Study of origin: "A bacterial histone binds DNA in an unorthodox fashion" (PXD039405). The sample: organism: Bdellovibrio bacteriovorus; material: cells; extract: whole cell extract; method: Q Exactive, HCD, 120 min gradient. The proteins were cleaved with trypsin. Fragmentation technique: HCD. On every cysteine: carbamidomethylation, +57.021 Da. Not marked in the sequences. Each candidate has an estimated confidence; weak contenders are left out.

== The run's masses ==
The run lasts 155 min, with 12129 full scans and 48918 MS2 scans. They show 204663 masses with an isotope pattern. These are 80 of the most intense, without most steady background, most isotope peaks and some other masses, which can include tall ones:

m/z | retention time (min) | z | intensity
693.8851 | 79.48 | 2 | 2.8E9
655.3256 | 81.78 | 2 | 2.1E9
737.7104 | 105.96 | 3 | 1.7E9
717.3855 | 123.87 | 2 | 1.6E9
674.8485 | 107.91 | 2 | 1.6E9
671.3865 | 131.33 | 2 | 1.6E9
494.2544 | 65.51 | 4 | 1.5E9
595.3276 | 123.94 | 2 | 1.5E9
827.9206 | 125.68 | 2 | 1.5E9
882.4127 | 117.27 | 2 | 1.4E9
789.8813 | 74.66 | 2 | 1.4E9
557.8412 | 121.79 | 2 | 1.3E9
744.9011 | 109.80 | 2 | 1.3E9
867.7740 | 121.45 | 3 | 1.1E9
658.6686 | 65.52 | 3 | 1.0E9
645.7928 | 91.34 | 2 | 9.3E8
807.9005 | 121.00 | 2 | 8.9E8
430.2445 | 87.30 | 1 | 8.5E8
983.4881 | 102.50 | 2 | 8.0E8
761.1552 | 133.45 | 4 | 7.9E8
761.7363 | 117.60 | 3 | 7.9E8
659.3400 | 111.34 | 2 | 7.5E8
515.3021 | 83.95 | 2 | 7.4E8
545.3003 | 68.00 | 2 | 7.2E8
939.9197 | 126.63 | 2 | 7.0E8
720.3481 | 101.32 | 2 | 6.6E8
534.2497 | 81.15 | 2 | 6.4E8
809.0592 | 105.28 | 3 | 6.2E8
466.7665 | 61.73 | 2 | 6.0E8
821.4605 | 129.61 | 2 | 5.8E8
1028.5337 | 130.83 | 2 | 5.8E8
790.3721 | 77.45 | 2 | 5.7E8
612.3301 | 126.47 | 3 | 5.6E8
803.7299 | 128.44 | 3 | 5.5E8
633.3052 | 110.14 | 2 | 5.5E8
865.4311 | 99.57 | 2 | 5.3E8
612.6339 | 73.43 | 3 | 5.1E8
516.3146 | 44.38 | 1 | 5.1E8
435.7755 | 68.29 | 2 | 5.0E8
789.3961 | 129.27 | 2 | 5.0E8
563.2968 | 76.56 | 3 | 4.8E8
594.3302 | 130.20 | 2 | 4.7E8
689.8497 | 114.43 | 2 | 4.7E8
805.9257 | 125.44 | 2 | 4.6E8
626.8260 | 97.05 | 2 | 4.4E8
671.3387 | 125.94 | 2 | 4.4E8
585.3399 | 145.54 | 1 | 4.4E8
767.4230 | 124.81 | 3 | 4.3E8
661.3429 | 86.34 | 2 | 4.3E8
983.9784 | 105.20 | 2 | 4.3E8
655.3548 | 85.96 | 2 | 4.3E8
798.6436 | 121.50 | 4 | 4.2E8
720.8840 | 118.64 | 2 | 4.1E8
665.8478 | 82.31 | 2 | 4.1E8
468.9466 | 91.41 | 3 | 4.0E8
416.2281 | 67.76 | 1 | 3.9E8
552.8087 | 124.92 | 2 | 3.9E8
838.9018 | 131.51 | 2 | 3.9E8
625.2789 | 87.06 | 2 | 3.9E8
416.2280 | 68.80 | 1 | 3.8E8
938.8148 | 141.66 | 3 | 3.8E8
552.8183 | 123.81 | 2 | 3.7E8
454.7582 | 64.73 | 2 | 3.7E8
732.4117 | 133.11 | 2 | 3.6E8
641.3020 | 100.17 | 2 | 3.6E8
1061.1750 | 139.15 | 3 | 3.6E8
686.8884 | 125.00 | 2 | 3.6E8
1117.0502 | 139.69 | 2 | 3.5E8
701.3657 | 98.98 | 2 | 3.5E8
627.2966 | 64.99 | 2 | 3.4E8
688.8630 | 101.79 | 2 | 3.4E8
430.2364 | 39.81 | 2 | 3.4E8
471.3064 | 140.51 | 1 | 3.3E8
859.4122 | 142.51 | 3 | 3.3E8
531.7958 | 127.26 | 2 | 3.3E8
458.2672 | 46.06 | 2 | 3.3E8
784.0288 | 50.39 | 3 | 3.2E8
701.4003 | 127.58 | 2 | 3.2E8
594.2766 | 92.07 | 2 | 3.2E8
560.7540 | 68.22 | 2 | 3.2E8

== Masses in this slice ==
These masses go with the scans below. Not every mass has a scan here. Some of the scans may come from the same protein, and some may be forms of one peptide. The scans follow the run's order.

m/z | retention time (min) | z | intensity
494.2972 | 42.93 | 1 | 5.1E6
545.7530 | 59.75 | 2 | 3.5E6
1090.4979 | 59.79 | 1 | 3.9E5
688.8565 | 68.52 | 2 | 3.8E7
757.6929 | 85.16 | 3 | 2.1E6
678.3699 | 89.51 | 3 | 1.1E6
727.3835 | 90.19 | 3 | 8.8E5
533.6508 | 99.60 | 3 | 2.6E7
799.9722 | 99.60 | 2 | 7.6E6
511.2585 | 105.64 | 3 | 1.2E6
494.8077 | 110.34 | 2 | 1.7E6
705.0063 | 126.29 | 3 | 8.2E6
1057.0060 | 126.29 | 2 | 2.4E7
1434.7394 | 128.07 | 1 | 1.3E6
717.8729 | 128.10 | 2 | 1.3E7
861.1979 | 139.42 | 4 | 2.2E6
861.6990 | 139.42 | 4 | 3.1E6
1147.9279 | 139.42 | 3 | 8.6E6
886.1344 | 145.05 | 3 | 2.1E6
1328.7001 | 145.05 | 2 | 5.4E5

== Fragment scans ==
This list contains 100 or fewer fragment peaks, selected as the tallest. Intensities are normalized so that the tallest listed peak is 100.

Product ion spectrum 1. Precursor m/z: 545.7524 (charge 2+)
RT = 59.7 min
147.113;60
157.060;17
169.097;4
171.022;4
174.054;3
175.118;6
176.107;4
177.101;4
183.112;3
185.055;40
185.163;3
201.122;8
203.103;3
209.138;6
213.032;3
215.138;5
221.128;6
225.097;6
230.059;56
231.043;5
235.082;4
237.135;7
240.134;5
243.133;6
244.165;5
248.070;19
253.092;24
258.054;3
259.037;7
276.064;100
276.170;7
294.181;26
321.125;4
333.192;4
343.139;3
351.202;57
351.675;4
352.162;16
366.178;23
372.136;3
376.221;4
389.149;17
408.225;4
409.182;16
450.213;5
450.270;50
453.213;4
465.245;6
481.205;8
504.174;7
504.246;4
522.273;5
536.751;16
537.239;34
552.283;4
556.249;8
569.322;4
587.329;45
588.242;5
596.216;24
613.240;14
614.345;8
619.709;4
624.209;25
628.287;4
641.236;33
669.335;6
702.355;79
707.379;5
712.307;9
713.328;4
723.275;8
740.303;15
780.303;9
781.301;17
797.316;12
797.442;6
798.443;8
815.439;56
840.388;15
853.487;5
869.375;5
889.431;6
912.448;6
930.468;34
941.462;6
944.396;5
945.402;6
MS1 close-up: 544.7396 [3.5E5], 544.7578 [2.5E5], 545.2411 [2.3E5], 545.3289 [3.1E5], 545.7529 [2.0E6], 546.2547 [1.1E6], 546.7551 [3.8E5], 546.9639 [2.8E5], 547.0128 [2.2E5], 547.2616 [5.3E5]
Best candidate: CDIDHVGFK (secure)
Peak labels:
276.064 b(2)
702.355 y(6)
147.113 y(1)
351.202 y(3)
815.439 y(7)
450.270 y(4)
587.329 y(5)
537.239 prec-NH3 2+
930.468 y(8)
641.236 b(5)
294.181 y(2)
253.092 internal DH
366.178 internal IDH
248.070 a(2)
389.149 b(3)
409.182 internal DHVG
536.751 prec-H2O 2+
352.162 internal DHV
740.303 b(6)
613.240 a(5)
797.316 b(7)
712.307 a(6)
481.205 internal DIDH
504.174 b(4)
237.135 internal HV
276.170 y(2)-H2O
465.245 internal IDHV
225.097 internal DH-CO
912.448 y(8)-H2O
945.402 b(8) isotope
209.138 internal HV-CO
944.396 b(8)
408.225 y(7) 2+
333.192 y(3)-H2O
321.125 b(5) 2+
258.054 b(2)-H2O

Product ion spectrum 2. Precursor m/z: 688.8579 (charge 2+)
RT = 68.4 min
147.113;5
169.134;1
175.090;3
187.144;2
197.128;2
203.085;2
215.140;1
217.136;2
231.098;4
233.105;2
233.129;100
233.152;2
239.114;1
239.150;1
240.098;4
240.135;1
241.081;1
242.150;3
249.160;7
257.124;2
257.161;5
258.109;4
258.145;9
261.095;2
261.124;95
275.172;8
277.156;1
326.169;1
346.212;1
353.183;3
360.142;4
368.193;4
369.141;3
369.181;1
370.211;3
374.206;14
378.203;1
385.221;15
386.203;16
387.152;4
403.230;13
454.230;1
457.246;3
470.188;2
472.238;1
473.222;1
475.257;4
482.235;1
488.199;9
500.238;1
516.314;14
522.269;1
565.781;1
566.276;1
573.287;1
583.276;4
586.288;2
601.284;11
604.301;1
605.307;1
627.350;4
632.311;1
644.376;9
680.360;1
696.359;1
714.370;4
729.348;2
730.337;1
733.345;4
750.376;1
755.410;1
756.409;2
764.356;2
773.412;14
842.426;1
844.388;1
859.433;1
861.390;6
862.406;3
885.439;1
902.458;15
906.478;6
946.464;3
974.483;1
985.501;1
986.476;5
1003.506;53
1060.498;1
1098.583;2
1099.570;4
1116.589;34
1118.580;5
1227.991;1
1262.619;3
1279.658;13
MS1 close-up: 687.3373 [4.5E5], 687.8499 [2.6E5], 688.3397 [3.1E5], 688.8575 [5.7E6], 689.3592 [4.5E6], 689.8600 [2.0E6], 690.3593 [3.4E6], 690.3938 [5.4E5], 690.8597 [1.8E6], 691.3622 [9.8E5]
Best candidate: PYLTEEQIQQK (uncertain) or PYITEEQIQQK (uncertain)
Peak labels under the best match:
233.129 a(2)
261.124 b(2)
1003.506 y(8)
1116.589 y(9)
386.203 y(3)-NH3
902.458 y(7)
385.221 y(3)-H2O
516.314 y(4)
773.412 y(6)
374.206 b(3)
1279.658 y(10)
403.230 y(3)
488.199 internal TEEQ
644.376 y(5)
258.145 y(2)-NH3
275.172 y(2)
249.160 internal YL-CO
861.390 b(7)
986.476 y(8)-NH3
257.161 y(2)-H2O
147.113 y(1)
360.142 internal TEE
258.109 internal EQ
1099.570 y(9)-NH3
733.345 b(6)
387.152 internal EEQ
231.098 internal TE
475.257 b(4)
627.350 y(5)-NH3
240.098 internal EQ-H2O
457.246 b(4)-H2O
242.150 internal QI
369.141 internal EEQ-H2O
370.211 internal QIQ
1262.619 y(10)-NH3
257.124 internal QQ
187.144 internal LT-CO
1098.583 y(9)-H2O
586.288 b(5)-H2O
197.128 internal LT-H2O
985.501 y(8)-H2O
346.212 a(3)
378.203 y(6)-H2O 2+
473.222 internal LTEE
215.140 internal LT
974.483 b(8)
755.410 y(6)-H2O
604.301 b(5)
885.439 y(7)-NH3
277.156 internal YL
500.238 internal EEQI

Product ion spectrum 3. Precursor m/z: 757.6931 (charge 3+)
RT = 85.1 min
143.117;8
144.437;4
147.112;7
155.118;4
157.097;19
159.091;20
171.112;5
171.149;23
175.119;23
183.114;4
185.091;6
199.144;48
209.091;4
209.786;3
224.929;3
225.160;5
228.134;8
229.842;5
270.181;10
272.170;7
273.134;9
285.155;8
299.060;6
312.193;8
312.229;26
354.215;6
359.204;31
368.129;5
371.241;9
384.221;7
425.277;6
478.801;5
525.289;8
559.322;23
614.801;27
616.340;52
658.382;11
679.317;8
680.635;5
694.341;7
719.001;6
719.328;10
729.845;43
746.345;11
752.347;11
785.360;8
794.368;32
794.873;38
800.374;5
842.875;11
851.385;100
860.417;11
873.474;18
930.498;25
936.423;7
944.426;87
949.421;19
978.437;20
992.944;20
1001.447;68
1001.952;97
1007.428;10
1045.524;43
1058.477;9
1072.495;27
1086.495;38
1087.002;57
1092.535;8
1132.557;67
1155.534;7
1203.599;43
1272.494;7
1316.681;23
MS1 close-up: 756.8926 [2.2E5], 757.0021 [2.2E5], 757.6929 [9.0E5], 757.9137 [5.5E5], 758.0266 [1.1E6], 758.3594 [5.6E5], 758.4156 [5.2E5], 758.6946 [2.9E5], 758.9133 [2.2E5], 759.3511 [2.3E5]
Best candidate: VGLNWNETERPDEDGSTPVR (secure)
Peak labels:
851.385 y(15) 2+
1001.952 y(17) 2+ isotope
944.426 y(16) 2+
1001.447 y(17) 2+
1087.002 y(19) 2+ isotope
616.340 y(6)
729.845 y(13) 2+
1086.495 y(19) 2+
794.873 y(14) 2+ isotope
794.368 y(14) 2+
1072.495 y(10)
614.801 y(11) 2+
559.322 y(5)
175.119 y(1)
159.091 imm(W)
992.944 y(17)-NH3 2+
157.097 b(2)
842.875 y(15)-NH3 2+
860.417 y(8)
270.181 b(3)
371.241 y(3)
228.134 y(4)-NH3 2+
285.155 internal GLN
679.317 y(12) 2+
143.117 internal GL-CO
785.360 y(14)-H2O 2+
384.221 b(4)
354.215 y(3)-NH3
171.112 internal GL

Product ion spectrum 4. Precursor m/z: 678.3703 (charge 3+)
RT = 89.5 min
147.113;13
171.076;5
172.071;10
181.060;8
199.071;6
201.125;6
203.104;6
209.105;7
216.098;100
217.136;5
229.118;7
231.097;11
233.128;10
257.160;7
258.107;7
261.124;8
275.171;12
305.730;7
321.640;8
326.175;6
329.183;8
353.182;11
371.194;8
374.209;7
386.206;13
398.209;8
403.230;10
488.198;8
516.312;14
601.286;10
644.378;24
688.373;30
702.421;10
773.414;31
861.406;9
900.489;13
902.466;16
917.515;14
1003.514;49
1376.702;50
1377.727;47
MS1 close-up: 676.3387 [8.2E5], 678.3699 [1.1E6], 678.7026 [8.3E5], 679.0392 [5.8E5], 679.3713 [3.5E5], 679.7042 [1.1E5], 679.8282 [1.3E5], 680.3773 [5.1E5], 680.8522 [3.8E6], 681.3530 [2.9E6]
Best candidate: TNLSLKPYLTEEQIQQK (uncertain) or TNLSLKPYITEEQIQQK (uncertain)
Peak labels under the best match:
216.098 b(2)
1376.702 y(11)
1003.514 y(8)
773.414 y(6)
644.378 y(5)
902.466 y(7)
917.515 b(8)
516.312 y(4)
147.113 y(1)
386.206 y(3)-NH3
900.489 b(8)-NH3
275.171 y(2)
231.097 internal TE
353.182 internal EQI-H2O
403.230 y(3)
233.128 internal PY-CO
371.194 internal EQI
261.124 internal PY
329.183 b(3)
488.198 internal TEEQ
398.209 b(4)-H2O
374.209 internal PYL
257.160 y(2)-H2O
258.107 internal EQ
203.104 internal TE-CO
199.071 b(2)-NH3
201.125 internal LS

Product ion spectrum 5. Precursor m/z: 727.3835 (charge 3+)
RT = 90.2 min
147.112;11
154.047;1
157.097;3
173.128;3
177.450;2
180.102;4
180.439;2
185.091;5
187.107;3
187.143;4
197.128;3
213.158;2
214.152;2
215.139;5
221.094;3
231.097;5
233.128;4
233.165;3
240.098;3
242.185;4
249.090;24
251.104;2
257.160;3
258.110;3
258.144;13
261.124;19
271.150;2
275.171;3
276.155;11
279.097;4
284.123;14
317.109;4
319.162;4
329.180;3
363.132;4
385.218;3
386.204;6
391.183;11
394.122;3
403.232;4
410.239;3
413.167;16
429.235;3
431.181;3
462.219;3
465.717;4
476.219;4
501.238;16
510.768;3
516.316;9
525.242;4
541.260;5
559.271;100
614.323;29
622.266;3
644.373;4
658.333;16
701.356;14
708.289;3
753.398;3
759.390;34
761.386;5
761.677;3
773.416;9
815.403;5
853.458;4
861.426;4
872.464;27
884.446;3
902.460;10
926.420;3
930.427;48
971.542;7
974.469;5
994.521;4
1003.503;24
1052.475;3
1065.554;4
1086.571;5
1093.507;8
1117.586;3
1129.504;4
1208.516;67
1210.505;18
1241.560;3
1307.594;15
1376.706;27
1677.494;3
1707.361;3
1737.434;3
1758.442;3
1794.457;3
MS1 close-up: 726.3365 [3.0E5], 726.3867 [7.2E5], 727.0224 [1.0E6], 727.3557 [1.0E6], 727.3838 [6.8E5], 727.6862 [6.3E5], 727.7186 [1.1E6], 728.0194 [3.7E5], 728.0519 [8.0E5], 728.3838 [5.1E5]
Best candidate: M[+15.9949]TNLSLKPYLTEEQIQQK (uncertain) or M[+15.9949]TNLSLKPYITEEQIQQK (uncertain)
Peak labels under the best match:
1376.706 y(11)
249.090 b(2)
1003.503 y(8)
658.333 b(6)-H2O
258.144 y(2)-NH3
147.112 y(1)
902.460 y(7)
516.316 y(4)
773.416 y(6)
386.204 y(3)-NH3
185.091 b(2)-CH4SO
644.373 y(5)
403.232 y(3)
363.132 b(3)
476.219 b(4)
257.160 y(2)-H2O
385.218 y(3)-H2O
884.446 b(8)-NH3
275.171 y(2)
221.094 a(2)
329.180 internal TNL
Looks chimeric with: RNTELSNDYDVLTVPADEK, 3+, precursor 727.02. Ions: b(2) 271.150, y(2) 276.155, y(3) 391.183, y(4) 462.219, b(4) 501.238, y(5) 559.271, b(5) 614.323, b(6) 701.356, y(7) 759.390, b(7) 815.403, b(8) 930.427, y(9) 971.542, y(10) 1086.571, b(10) 1208.516, b(11) 1307.594

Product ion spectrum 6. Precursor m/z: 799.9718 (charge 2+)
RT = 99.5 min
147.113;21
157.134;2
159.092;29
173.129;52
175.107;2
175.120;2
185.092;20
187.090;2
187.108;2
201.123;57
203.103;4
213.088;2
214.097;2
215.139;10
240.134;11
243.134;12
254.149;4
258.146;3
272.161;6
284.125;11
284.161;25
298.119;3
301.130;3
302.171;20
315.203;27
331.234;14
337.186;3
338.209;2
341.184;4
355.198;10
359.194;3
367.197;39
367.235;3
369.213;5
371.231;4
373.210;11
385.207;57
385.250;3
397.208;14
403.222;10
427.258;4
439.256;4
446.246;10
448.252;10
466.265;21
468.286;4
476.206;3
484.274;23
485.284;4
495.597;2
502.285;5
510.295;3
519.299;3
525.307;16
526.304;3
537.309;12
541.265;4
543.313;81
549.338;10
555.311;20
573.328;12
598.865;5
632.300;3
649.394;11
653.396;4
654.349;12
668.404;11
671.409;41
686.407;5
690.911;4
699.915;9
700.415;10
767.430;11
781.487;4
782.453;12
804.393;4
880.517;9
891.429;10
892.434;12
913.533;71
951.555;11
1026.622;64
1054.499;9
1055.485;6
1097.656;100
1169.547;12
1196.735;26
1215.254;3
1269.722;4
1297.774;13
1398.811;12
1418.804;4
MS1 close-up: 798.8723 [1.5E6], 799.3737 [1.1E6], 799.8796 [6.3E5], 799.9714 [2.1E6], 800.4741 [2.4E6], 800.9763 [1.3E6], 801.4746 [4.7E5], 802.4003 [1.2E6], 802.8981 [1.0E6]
Best candidate: SLTTVALLEKPDALK (secure)
Peak labels:
1097.656 y(10)
543.313 y(5)
913.533 y(8)
1026.622 y(9)
385.207 b(4)-H2O
201.123 b(2)
173.129 a(2)
671.409 y(6)
1196.735 y(11)
284.161 b(3)-H2O
484.274 b(5)-H2O
147.113 y(1)
185.092 internal PD-CO
302.171 b(3)
555.311 b(6)-H2O
525.307 y(5)-H2O
397.208 internal PDAL
331.234 y(3)
1297.774 y(12)
1398.811 y(13)
243.134 internal LE
573.328 b(6)
668.404 b(7)-H2O
240.134 internal EK-H2O
284.125 internal PDA
649.394 y(12) 2+
373.210 internal TTVA
700.415 y(13) 2+ isotope
355.198 internal EKP
403.222 b(4)
215.139 internal LT
549.338 y(10) 2+
699.915 y(13) 2+
272.161 internal TVA
598.865 y(11) 2+
502.285 b(5)
686.407 b(7)
341.184 internal KPD
781.487 b(8)-H2O
203.103 internal TT
427.258 internal ALLE
690.911 y(13)-H2O 2+
254.149 internal TVA-H2O
653.396 y(6)-H2O
371.231 internal LEK
258.146 internal EK
337.186 internal EKP-H2O
175.107 internal TT-CO
213.088 internal PD

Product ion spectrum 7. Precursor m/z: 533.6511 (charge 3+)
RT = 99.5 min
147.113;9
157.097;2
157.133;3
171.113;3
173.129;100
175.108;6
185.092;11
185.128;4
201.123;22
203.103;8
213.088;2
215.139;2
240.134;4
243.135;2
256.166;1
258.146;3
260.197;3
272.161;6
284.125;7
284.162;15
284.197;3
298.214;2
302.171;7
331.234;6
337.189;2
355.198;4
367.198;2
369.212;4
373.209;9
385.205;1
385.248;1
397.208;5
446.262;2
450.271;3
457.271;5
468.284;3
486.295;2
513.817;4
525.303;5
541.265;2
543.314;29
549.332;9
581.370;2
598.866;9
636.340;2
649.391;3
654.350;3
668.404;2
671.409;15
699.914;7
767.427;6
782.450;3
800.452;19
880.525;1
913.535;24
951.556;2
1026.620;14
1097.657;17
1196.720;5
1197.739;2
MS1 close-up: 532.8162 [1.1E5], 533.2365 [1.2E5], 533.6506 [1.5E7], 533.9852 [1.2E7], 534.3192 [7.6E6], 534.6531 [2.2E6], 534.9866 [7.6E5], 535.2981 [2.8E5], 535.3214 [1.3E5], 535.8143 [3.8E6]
The same neutral mass as scan 6, in a different charge state and at about the same time. The peaks in common include scan 6's y(8), y(9), y(10), y(10) 2+, y(11), y(11) 2+, y(12) 2+ and y(13) 2+.
Best candidate: SLTTVALLEKPDALK (secure)
Peak labels:
173.129 a(2)
543.314 y(5)
913.535 y(8)
201.123 b(2)
800.452 y(7)
1097.657 y(10)
284.162 b(3)-H2O
671.409 y(6)
1026.620 y(9)
185.092 internal PD-CO
373.209 internal TTVA
598.866 y(11) 2+
147.113 y(1)
549.332 y(10) 2+
203.103 internal TT
284.125 internal PDA
302.171 b(3)
699.914 y(13) 2+
331.234 y(3)
175.108 internal TT-CO
272.161 y(5) 2+
397.208 internal PDAL
525.303 y(5)-H2O
457.271 y(8) 2+
1196.720 y(11)
240.134 internal EK-H2O
355.198 internal EKP
185.128 internal AL
513.817 y(9) 2+
157.133 internal AL-CO
649.391 y(12) 2+
468.284 internal LEKP
171.113 internal VA
284.197 internal VAL
260.197 y(2)
258.146 internal EK
213.088 internal PD
668.404 b(7)-H2O
298.214 internal ALL
337.189 internal EKP-H2O
446.262 y(4)
243.135 internal LE
215.139 internal LT
385.205 b(4)-H2O

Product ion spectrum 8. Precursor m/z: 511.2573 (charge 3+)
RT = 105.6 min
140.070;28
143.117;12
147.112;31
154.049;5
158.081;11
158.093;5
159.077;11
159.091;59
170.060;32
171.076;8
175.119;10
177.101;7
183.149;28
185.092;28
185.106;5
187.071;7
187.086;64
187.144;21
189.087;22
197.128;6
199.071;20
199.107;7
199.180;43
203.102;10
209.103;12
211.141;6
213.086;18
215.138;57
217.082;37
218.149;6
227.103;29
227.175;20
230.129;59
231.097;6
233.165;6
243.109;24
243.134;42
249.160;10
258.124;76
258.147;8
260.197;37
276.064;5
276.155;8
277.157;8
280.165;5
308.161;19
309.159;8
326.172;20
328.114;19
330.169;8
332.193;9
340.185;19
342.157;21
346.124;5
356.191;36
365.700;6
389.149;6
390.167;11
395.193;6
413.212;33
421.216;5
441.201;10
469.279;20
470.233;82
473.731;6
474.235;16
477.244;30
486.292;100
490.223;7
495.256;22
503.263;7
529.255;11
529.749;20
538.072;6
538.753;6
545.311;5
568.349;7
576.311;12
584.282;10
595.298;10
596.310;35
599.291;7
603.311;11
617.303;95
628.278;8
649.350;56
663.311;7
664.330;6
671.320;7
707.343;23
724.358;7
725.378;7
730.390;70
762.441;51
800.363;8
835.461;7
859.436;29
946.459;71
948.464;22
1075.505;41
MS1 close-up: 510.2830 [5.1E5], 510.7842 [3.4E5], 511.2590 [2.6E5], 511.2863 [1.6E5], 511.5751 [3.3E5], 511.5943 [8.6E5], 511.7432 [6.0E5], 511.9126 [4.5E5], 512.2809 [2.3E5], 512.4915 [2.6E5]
Best candidate: ETLLESELFGHEK (secure)
Peak labels:
617.303 y(5)
470.233 y(4)
946.459 y(8)
730.390 y(6)
1075.505 y(9)
413.212 y(3)
147.112 y(1)
859.436 y(7)
342.157 internal FGH
529.749 y(9)-NH3 2+
326.172 b(3)-H2O
328.114 internal ESE-H2O
213.086 b(2)-H2O
529.255 y(9)-H2O 2+
203.102 a(2)
258.147 y(2)-H2O
309.159 y(5) 2+
276.155 y(2)
599.291 y(5)-H2O
231.097 b(2)
473.731 y(8) 2+
365.700 y(6) 2+
346.124 internal ESE
421.216 y(7)-H2O 2+
Looks chimeric with: NQILVELQTYNAK, 3+, precursor 511.95. Ions: y(2) 218.149, b(2) 243.109, y(3) 332.193, b(3) 356.191, b(4) 469.279, y(4) 495.256, b(5) 568.349, y(6) 724.358

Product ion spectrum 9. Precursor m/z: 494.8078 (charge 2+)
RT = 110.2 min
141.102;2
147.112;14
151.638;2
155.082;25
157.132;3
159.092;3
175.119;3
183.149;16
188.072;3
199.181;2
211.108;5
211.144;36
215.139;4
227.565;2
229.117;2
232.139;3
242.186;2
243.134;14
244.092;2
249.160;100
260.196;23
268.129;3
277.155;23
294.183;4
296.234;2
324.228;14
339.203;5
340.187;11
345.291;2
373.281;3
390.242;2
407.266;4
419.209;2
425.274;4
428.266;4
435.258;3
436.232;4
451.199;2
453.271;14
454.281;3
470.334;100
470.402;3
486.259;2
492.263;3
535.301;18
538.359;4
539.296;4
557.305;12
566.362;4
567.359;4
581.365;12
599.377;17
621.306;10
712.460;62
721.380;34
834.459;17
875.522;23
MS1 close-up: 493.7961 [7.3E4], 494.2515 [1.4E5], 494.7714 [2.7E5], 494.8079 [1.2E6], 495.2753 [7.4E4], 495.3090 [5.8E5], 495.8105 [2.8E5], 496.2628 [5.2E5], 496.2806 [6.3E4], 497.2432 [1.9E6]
Best candidate: LYLEPLIK (secure)
Peak labels:
470.334 y(4)
249.160 a(2)
712.460 y(6)
211.144 internal PL
875.522 y(7)
277.155 b(2)
260.196 y(2)
599.377 y(5)
183.149 internal PL-CO
324.228 internal PLI
243.134 internal LE
147.112 y(1)
453.271 internal LEPL
581.365 y(5)-H2O
340.187 internal LEP
215.139 internal LE-CO
373.281 y(3)
242.186 y(2)-H2O
390.242 b(3)

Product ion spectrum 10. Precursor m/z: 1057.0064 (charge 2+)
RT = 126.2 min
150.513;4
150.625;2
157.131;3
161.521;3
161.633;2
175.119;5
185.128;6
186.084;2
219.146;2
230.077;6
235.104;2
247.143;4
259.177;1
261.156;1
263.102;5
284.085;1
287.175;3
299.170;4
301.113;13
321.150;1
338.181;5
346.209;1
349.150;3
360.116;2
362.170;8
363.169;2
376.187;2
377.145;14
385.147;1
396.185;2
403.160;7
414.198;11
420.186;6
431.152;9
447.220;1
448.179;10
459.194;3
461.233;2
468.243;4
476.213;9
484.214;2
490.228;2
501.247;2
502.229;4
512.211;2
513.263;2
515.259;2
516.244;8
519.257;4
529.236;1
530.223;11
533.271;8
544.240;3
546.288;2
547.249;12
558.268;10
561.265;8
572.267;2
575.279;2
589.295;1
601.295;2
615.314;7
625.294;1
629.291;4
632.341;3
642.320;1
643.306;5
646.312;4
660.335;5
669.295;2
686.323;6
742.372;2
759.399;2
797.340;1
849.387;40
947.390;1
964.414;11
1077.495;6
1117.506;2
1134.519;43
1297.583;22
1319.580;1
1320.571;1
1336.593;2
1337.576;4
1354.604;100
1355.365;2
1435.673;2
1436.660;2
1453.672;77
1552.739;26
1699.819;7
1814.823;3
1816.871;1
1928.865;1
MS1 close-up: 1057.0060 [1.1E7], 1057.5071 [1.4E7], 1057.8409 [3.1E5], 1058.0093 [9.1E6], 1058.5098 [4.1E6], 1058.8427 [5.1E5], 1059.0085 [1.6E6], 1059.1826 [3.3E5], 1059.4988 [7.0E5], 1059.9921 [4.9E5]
Best candidate: IANDFVVGYGLDYQGYYR (secure)
Peak labels:
1354.604 y(11)
1453.672 y(12)
1134.519 y(9)
849.387 y(6)
1552.739 y(13)
1297.583 y(10)
377.145 internal NDF
301.113 internal AND
414.198 b(4)
964.414 y(7)
448.179 internal ANDF
558.268 y(4)
476.213 internal NDFV
533.271 a(5)
362.170 internal DFV
561.265 b(5)
1699.819 y(14)
1077.495 y(8)
686.323 y(5)
185.128 b(2)
230.077 internal ND
643.306 b(6)-NH3
263.102 internal DF
660.335 b(6)
175.119 y(1)
338.181 y(2)
1337.576 y(11)-NH3
299.170 b(3)
247.143 internal FV
349.150 internal YQG
632.341 a(6)
544.240 b(5)-NH3
1814.823 y(15)
157.131 a(2)
1336.593 y(11)-H2O
501.247 y(3)
484.214 y(3)-NH3
669.295 y(5)-NH3
512.211 internal YQGY
1435.673 y(12)-H2O
396.185 b(4)-H2O
759.399 b(7)
742.372 b(7)-NH3
346.209 internal FVV
947.390 y(7)-NH3
642.320 b(6)-H2O
1928.865 y(16)

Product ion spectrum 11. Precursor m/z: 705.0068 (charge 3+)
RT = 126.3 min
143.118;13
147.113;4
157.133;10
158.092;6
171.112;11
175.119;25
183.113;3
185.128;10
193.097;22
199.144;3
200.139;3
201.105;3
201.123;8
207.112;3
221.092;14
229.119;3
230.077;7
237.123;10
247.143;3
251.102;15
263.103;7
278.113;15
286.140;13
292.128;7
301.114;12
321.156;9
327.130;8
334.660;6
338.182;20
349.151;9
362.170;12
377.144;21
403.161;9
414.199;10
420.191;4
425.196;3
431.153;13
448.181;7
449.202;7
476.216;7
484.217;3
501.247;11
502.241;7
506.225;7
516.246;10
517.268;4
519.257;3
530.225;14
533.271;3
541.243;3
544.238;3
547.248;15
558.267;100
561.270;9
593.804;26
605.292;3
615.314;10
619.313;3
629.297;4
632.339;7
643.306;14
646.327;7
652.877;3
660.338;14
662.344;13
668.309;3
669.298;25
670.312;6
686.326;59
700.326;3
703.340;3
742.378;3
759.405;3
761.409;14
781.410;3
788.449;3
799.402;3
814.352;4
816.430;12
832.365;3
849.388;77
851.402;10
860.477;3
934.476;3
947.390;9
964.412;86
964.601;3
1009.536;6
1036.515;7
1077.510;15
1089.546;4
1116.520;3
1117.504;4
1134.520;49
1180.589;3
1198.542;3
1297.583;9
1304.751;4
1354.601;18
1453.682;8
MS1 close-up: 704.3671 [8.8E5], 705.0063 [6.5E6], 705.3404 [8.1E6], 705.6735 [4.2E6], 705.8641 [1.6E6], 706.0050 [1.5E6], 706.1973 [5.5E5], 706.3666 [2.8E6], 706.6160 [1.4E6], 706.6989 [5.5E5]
Same neutral mass as scan 10, at another charge and at about the same time. The peaks in common include that scan's y(5), y(6), y(7), y(8), y(9), y(10), y(11) and y(12).
Best candidate: IANDFVVGYGLDYQGYYR (secure)
Peak labels:
558.267 y(4)
964.412 y(7)
849.388 y(6)
686.326 y(5)
1134.520 y(9)
669.298 y(5)-NH3
175.119 y(1)
193.097 internal GY-CO
377.144 internal NDF
338.182 y(2)
1354.601 y(11)
1077.510 y(8)
278.113 internal GYG
221.092 internal GY
660.338 b(6)
643.306 b(6)-NH3
143.118 internal GL-CO
286.140 internal GLD
816.430 b(8)
301.114 internal AND
362.170 internal DFV
171.112 internal GL
501.247 y(3)
185.128 b(2)
157.133 a(2)
414.199 b(4)
947.390 y(7)-NH3
1297.583 y(10)
321.156 y(2)-NH3
561.270 b(5)
349.151 internal YQG
201.123 internal LD-CO
1453.682 y(12)
230.077 internal ND
449.202 internal YGLD
476.216 internal NDFV
448.181 internal ANDF
263.103 internal DF
1036.515 b(10)
632.339 a(6)
292.128 internal YQ
158.092 y(1)-NH3
1117.504 y(9)-NH3
1116.520 y(9)-H2O
247.143 internal FV
533.271 a(5)
541.243 y(4)-NH3
484.217 y(3)-NH3
799.402 b(8)-NH3
425.196 y(6) 2+
229.119 internal LD
759.405 b(7)
199.144 internal VV
832.365 y(6)-NH3
544.238 b(5)-NH3
742.378 b(7)-NH3

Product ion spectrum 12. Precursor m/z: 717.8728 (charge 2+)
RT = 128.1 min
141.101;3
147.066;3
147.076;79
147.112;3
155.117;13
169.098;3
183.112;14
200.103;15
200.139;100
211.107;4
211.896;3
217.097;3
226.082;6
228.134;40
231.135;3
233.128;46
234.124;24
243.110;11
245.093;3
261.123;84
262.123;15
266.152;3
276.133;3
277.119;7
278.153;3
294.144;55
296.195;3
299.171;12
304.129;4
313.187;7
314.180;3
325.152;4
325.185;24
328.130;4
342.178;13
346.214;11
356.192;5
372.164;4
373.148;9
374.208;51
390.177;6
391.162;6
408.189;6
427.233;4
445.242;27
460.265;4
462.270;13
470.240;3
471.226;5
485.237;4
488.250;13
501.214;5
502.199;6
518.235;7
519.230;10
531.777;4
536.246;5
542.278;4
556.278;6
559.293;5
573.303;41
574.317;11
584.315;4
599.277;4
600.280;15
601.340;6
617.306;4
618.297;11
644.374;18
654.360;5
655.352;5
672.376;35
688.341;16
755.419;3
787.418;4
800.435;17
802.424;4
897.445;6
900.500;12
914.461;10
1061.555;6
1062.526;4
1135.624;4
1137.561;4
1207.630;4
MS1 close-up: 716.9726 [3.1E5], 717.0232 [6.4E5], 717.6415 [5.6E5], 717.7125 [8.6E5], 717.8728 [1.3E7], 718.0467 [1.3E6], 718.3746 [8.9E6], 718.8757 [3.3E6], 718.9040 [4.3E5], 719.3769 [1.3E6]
Best candidate: NLPYIAQVQNFQ (secure)
Peak labels:
200.139 a(2)
261.123 internal PY
147.076 y(1)
294.144 y(2)
374.208 internal LPY
233.128 internal PY-CO
573.303 internal PYIAQ
228.134 b(2)
672.376 b(6)
445.242 internal PYIA
325.185 b(3)
644.374 a(6)
800.435 b(7)
200.103 internal AQ
342.178 internal VQN
488.250 b(4)
299.171 internal AQV
243.110 internal QN
518.235 y(4)-H2O
313.187 internal IAQ
277.119 y(2)-NH3
408.189 y(3)
601.340 b(5)
390.177 y(3)-H2O
391.162 y(3)-NH3
655.352 b(6)-NH3
536.246 y(4)
654.360 b(6)-H2O
471.226 b(4)-NH3
356.192 internal QVQ
427.233 internal AQVQ
211.107 b(2)-NH3
584.315 b(5)-NH3
470.240 b(4)-H2O
276.133 y(2)-H2O

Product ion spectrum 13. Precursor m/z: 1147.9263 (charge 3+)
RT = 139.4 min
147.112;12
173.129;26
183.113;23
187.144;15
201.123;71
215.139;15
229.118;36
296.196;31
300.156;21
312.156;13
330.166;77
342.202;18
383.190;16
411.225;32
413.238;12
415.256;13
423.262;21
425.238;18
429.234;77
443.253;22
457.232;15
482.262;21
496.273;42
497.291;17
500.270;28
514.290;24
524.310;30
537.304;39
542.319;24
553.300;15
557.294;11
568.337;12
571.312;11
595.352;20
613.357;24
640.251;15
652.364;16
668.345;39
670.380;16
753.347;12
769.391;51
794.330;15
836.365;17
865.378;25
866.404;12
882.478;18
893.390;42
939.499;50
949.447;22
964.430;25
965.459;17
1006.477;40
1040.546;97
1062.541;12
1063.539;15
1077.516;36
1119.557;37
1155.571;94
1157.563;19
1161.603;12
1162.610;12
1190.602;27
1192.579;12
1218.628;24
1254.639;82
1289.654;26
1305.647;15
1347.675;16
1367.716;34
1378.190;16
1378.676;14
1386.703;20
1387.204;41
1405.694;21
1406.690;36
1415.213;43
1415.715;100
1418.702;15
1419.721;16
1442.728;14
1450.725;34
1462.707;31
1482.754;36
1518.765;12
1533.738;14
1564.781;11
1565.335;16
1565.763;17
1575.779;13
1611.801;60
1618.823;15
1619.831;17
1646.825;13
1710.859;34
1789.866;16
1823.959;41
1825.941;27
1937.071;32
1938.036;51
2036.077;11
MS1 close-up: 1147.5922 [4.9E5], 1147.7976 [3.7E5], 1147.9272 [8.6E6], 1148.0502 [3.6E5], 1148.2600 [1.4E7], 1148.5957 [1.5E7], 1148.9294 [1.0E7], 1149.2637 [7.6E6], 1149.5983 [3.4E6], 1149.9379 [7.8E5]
Best candidate: VTLDLAGPVENCHVILVEDIVDTGLTMNYLK (secure)
Peak labels:
1415.715 y(25) 2+ isotope
1040.546 y(9)
1155.571 y(10)
1254.639 y(11)
429.234 b(4)
330.166 internal TLD
201.123 b(2)
1611.801 y(14)
769.391 y(6)
939.499 y(8)
1415.213 y(25) 2+
1823.959 y(16)
1387.204 y(24) 2+ isotope
537.304 y(4)
668.345 y(5)
1406.690 b(13)
1482.754 y(13)
229.118 internal LD
1367.716 y(12)
1450.725 y(26) 2+
1710.859 y(15)
411.225 b(4)-H2O
296.196 b(3)-H2O
524.310 b(5)-H2O
173.129 a(2)
613.357 b(6)
542.319 b(5)
183.113 b(2)-H2O
443.253 internal TLDL
300.156 internal DLA
423.262 y(3)
595.352 b(6)-H2O
1386.703 y(24) 2+
342.202 internal LDL
882.478 y(7)
1619.831 b(15) isotope
383.190 internal GPVE
652.364 b(7)-H2O
670.380 b(7)
1378.190 y(24)-NH3 2+
457.232 internal LVED
187.144 internal TL-CO
1618.823 b(15)
215.139 internal TL
1378.676 a(13)
312.156 internal TLD-H2O
413.238 internal LDLA
147.112 y(1)
2036.077 y(18)
1564.781 y(28) 2+

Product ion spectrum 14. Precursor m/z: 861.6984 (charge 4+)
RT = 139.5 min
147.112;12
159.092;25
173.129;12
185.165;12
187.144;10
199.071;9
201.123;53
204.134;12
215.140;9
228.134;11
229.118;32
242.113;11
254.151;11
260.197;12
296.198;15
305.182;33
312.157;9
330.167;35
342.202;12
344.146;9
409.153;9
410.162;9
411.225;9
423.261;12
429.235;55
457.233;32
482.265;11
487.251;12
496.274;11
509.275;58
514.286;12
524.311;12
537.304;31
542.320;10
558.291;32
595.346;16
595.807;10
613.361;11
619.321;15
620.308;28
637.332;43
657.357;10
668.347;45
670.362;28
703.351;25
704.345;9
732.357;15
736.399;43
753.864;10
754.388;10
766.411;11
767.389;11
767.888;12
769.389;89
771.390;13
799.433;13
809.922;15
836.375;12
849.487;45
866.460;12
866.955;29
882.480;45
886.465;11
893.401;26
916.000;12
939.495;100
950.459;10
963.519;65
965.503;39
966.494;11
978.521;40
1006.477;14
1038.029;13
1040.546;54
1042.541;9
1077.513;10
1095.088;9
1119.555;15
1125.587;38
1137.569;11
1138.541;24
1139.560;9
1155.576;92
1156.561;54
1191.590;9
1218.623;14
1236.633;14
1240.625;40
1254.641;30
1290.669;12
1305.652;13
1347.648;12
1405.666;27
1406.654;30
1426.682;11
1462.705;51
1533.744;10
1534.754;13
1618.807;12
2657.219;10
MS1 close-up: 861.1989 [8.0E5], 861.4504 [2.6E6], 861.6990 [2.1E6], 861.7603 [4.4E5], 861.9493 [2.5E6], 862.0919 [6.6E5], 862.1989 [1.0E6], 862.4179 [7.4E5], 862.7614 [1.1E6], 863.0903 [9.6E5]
Best candidate: VTLDLAGPVENCHVILVEDIVDTGLTMNYLK at M+2 (secure)
Peak labels:
939.495 y(8)
1155.576 y(10)
769.389 y(6)
429.235 b(4)
1040.546 y(9)
201.123 b(2)
882.480 y(7)
668.347 y(5)
330.167 internal TLD
457.233 internal LVED
537.304 y(4)
1254.641 y(11)
866.955 b(16) 2+ isotope
1138.541 y(10)-NH3
595.346 b(6)-H2O
296.198 b(3)-H2O
809.922 b(15) 2+
1236.633 y(11)-H2O
1038.029 b(19) 2+
1618.807 b(15)
866.460 b(16) 2+
147.112 y(1)
342.202 internal LDL
260.197 y(2)
524.311 b(5)-H2O
916.000 b(17) 2+
423.261 y(3)
173.129 a(2)
613.361 b(6)
254.151 internal GPV
1137.569 y(10)-H2O
542.320 b(5)
409.153 internal MNY
312.157 internal TLD-H2O
344.146 internal VED
411.225 b(4)-H2O

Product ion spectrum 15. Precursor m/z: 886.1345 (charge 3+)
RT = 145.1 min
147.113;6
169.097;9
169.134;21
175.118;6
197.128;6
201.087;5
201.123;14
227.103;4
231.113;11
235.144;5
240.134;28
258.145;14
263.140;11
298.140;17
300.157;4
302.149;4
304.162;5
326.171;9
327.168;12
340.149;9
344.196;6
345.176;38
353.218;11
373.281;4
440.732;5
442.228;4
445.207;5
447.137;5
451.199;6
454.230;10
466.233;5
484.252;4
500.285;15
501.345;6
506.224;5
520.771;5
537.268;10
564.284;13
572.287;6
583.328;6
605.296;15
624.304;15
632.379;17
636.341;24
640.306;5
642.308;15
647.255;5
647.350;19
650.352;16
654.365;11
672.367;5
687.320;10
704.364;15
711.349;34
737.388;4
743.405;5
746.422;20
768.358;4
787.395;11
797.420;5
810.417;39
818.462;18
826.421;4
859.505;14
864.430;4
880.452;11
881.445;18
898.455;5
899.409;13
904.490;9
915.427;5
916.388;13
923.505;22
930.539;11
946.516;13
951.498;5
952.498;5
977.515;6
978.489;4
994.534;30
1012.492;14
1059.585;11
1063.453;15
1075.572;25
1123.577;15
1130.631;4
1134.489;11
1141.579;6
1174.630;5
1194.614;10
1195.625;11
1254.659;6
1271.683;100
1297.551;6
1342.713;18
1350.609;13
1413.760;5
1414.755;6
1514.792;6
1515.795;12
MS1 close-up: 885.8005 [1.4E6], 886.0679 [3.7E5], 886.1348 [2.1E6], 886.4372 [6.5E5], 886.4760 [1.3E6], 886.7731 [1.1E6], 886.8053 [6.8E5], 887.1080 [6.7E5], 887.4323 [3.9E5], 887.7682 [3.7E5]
Best candidate: GSISPEAPAALFTAAPVEQWMQLLK at M+1 (secure)
Peak labels:
1271.683 y(10)
345.176 b(4)
994.534 b(11)
240.134 b(3)-H2O
1075.572 y(8)
636.341 y(10) 2+
923.505 y(16) 2+
169.134 internal PV-CO
1342.713 y(11)
818.462 y(6)
881.445 b(10)
632.379 y(5)
298.140 internal PEA
1123.577 b(12)-H2O
624.304 b(7)-H2O
642.308 b(7)
500.285 internal PAALF
258.145 b(3)
201.123 internal SI
946.516 y(7)
1515.795 y(13) isotope
327.168 b(4)-H2O
353.218 internal PAAL
454.230 internal PVEQ
537.268 internal PEAPAA
326.171 internal PVE
169.097 internal AP
147.113 y(1)
1414.755 y(12) isotope
1254.659 y(10)-NH3
1141.579 b(12)
197.128 internal PV
501.345 y(4)
1514.792 y(13)
1174.630 y(9)
201.087 internal EA
466.233 internal PEAPA
1413.760 y(12)
640.306 internal PVEQW
373.281 y(3)
442.228 b(5)
227.103 internal PE

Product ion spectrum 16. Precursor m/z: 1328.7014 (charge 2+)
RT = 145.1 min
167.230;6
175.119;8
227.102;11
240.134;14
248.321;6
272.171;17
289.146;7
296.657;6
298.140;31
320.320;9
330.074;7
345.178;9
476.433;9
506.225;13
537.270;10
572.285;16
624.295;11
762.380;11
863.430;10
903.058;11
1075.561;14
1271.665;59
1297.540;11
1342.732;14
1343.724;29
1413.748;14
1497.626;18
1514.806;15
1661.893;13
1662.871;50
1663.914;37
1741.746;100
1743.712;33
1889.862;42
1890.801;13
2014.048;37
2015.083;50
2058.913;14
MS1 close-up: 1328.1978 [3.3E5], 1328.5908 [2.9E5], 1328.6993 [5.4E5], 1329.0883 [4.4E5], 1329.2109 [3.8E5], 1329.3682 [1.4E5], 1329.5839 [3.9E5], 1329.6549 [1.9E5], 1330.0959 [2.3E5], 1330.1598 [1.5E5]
Best candidate: GSISPEAPAALFTAAPVEQWMQLLK at M+1 (probable)
Peak labels:
1271.665 y(10)
2014.048 y(18)
298.140 internal PEA
1343.724 y(11) isotope
1514.806 y(13)
1413.748 y(12)
240.134 b(3)-H2O
1342.732 y(11)
1075.561 y(8)
1661.893 y(14)
624.295 b(7)-H2O
863.430 b(10)-H2O
537.270 internal PEAPAA
345.178 b(4)

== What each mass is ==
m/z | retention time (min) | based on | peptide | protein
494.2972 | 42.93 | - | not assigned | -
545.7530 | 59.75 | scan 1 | CDIDHVGFK | hpt
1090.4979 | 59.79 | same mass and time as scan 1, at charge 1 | CDIDHVGFK | hpt
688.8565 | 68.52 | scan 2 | PYLTEEQIQQK (I or L uncertain) | hpt
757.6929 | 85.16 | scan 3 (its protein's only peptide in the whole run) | VGLNWNETERPDEDGSTPVR | pcp (rests on one peptide)
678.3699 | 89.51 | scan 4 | TNLSLKPYLTEEQIQQK (I or L uncertain) | hpt
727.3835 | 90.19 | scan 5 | M[+15.9949]TNLSLKPYLTEEQIQQK (I or L uncertain) | hpt
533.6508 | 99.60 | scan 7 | SLTTVALLEKPDALK | hpt
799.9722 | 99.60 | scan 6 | SLTTVALLEKPDALK | hpt
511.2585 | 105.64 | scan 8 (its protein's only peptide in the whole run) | ETLLESELFGHEK | Sigma-54-dependent Fis family transcriptional regulator (A0A150WNB5) (rests on one peptide)
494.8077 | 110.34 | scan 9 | LYLEPLIK | Uncharacterized protein (Q6MKB0)
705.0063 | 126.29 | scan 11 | IANDFVVGYGLDYQGYYR | hpt
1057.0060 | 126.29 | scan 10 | IANDFVVGYGLDYQGYYR | hpt
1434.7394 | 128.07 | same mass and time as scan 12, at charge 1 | NLPYIAQVQNFQ | hpt
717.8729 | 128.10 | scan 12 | NLPYIAQVQNFQ | hpt
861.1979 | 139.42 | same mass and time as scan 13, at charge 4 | VTLDLAGPVENCHVILVEDIVDTGLTMNYLK | hpt
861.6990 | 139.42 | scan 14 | VTLDLAGPVENCHVILVEDIVDTGLTMNYLK at M+2 | hpt
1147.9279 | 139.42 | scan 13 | VTLDLAGPVENCHVILVEDIVDTGLTMNYLK | hpt
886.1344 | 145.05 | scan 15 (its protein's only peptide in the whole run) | GSISPEAPAALFTAAPVEQWMQLLK at M+1 | pcp (rests on one peptide)
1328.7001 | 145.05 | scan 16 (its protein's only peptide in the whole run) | GSISPEAPAALFTAAPVEQWMQLLK at M+1 | pcp (rests on one peptide)

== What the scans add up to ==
- Scans 1, 2, 4, 5, 6, 7, 10, 11, 12, 13 and 14: 8 peptides of Hypoxanthine phosphoribosyltransferase (hpt, Q6MIE2). These scans cover residues 3-20, 83-113, 123-137 and 140-178 of its 178 residues.
- Scans 3, 15 and 16: 2 peptides of Pyroglutamyl-peptidase I (pcp, Q6MPH5). These scans cover residues 84-128 of its 206 residues.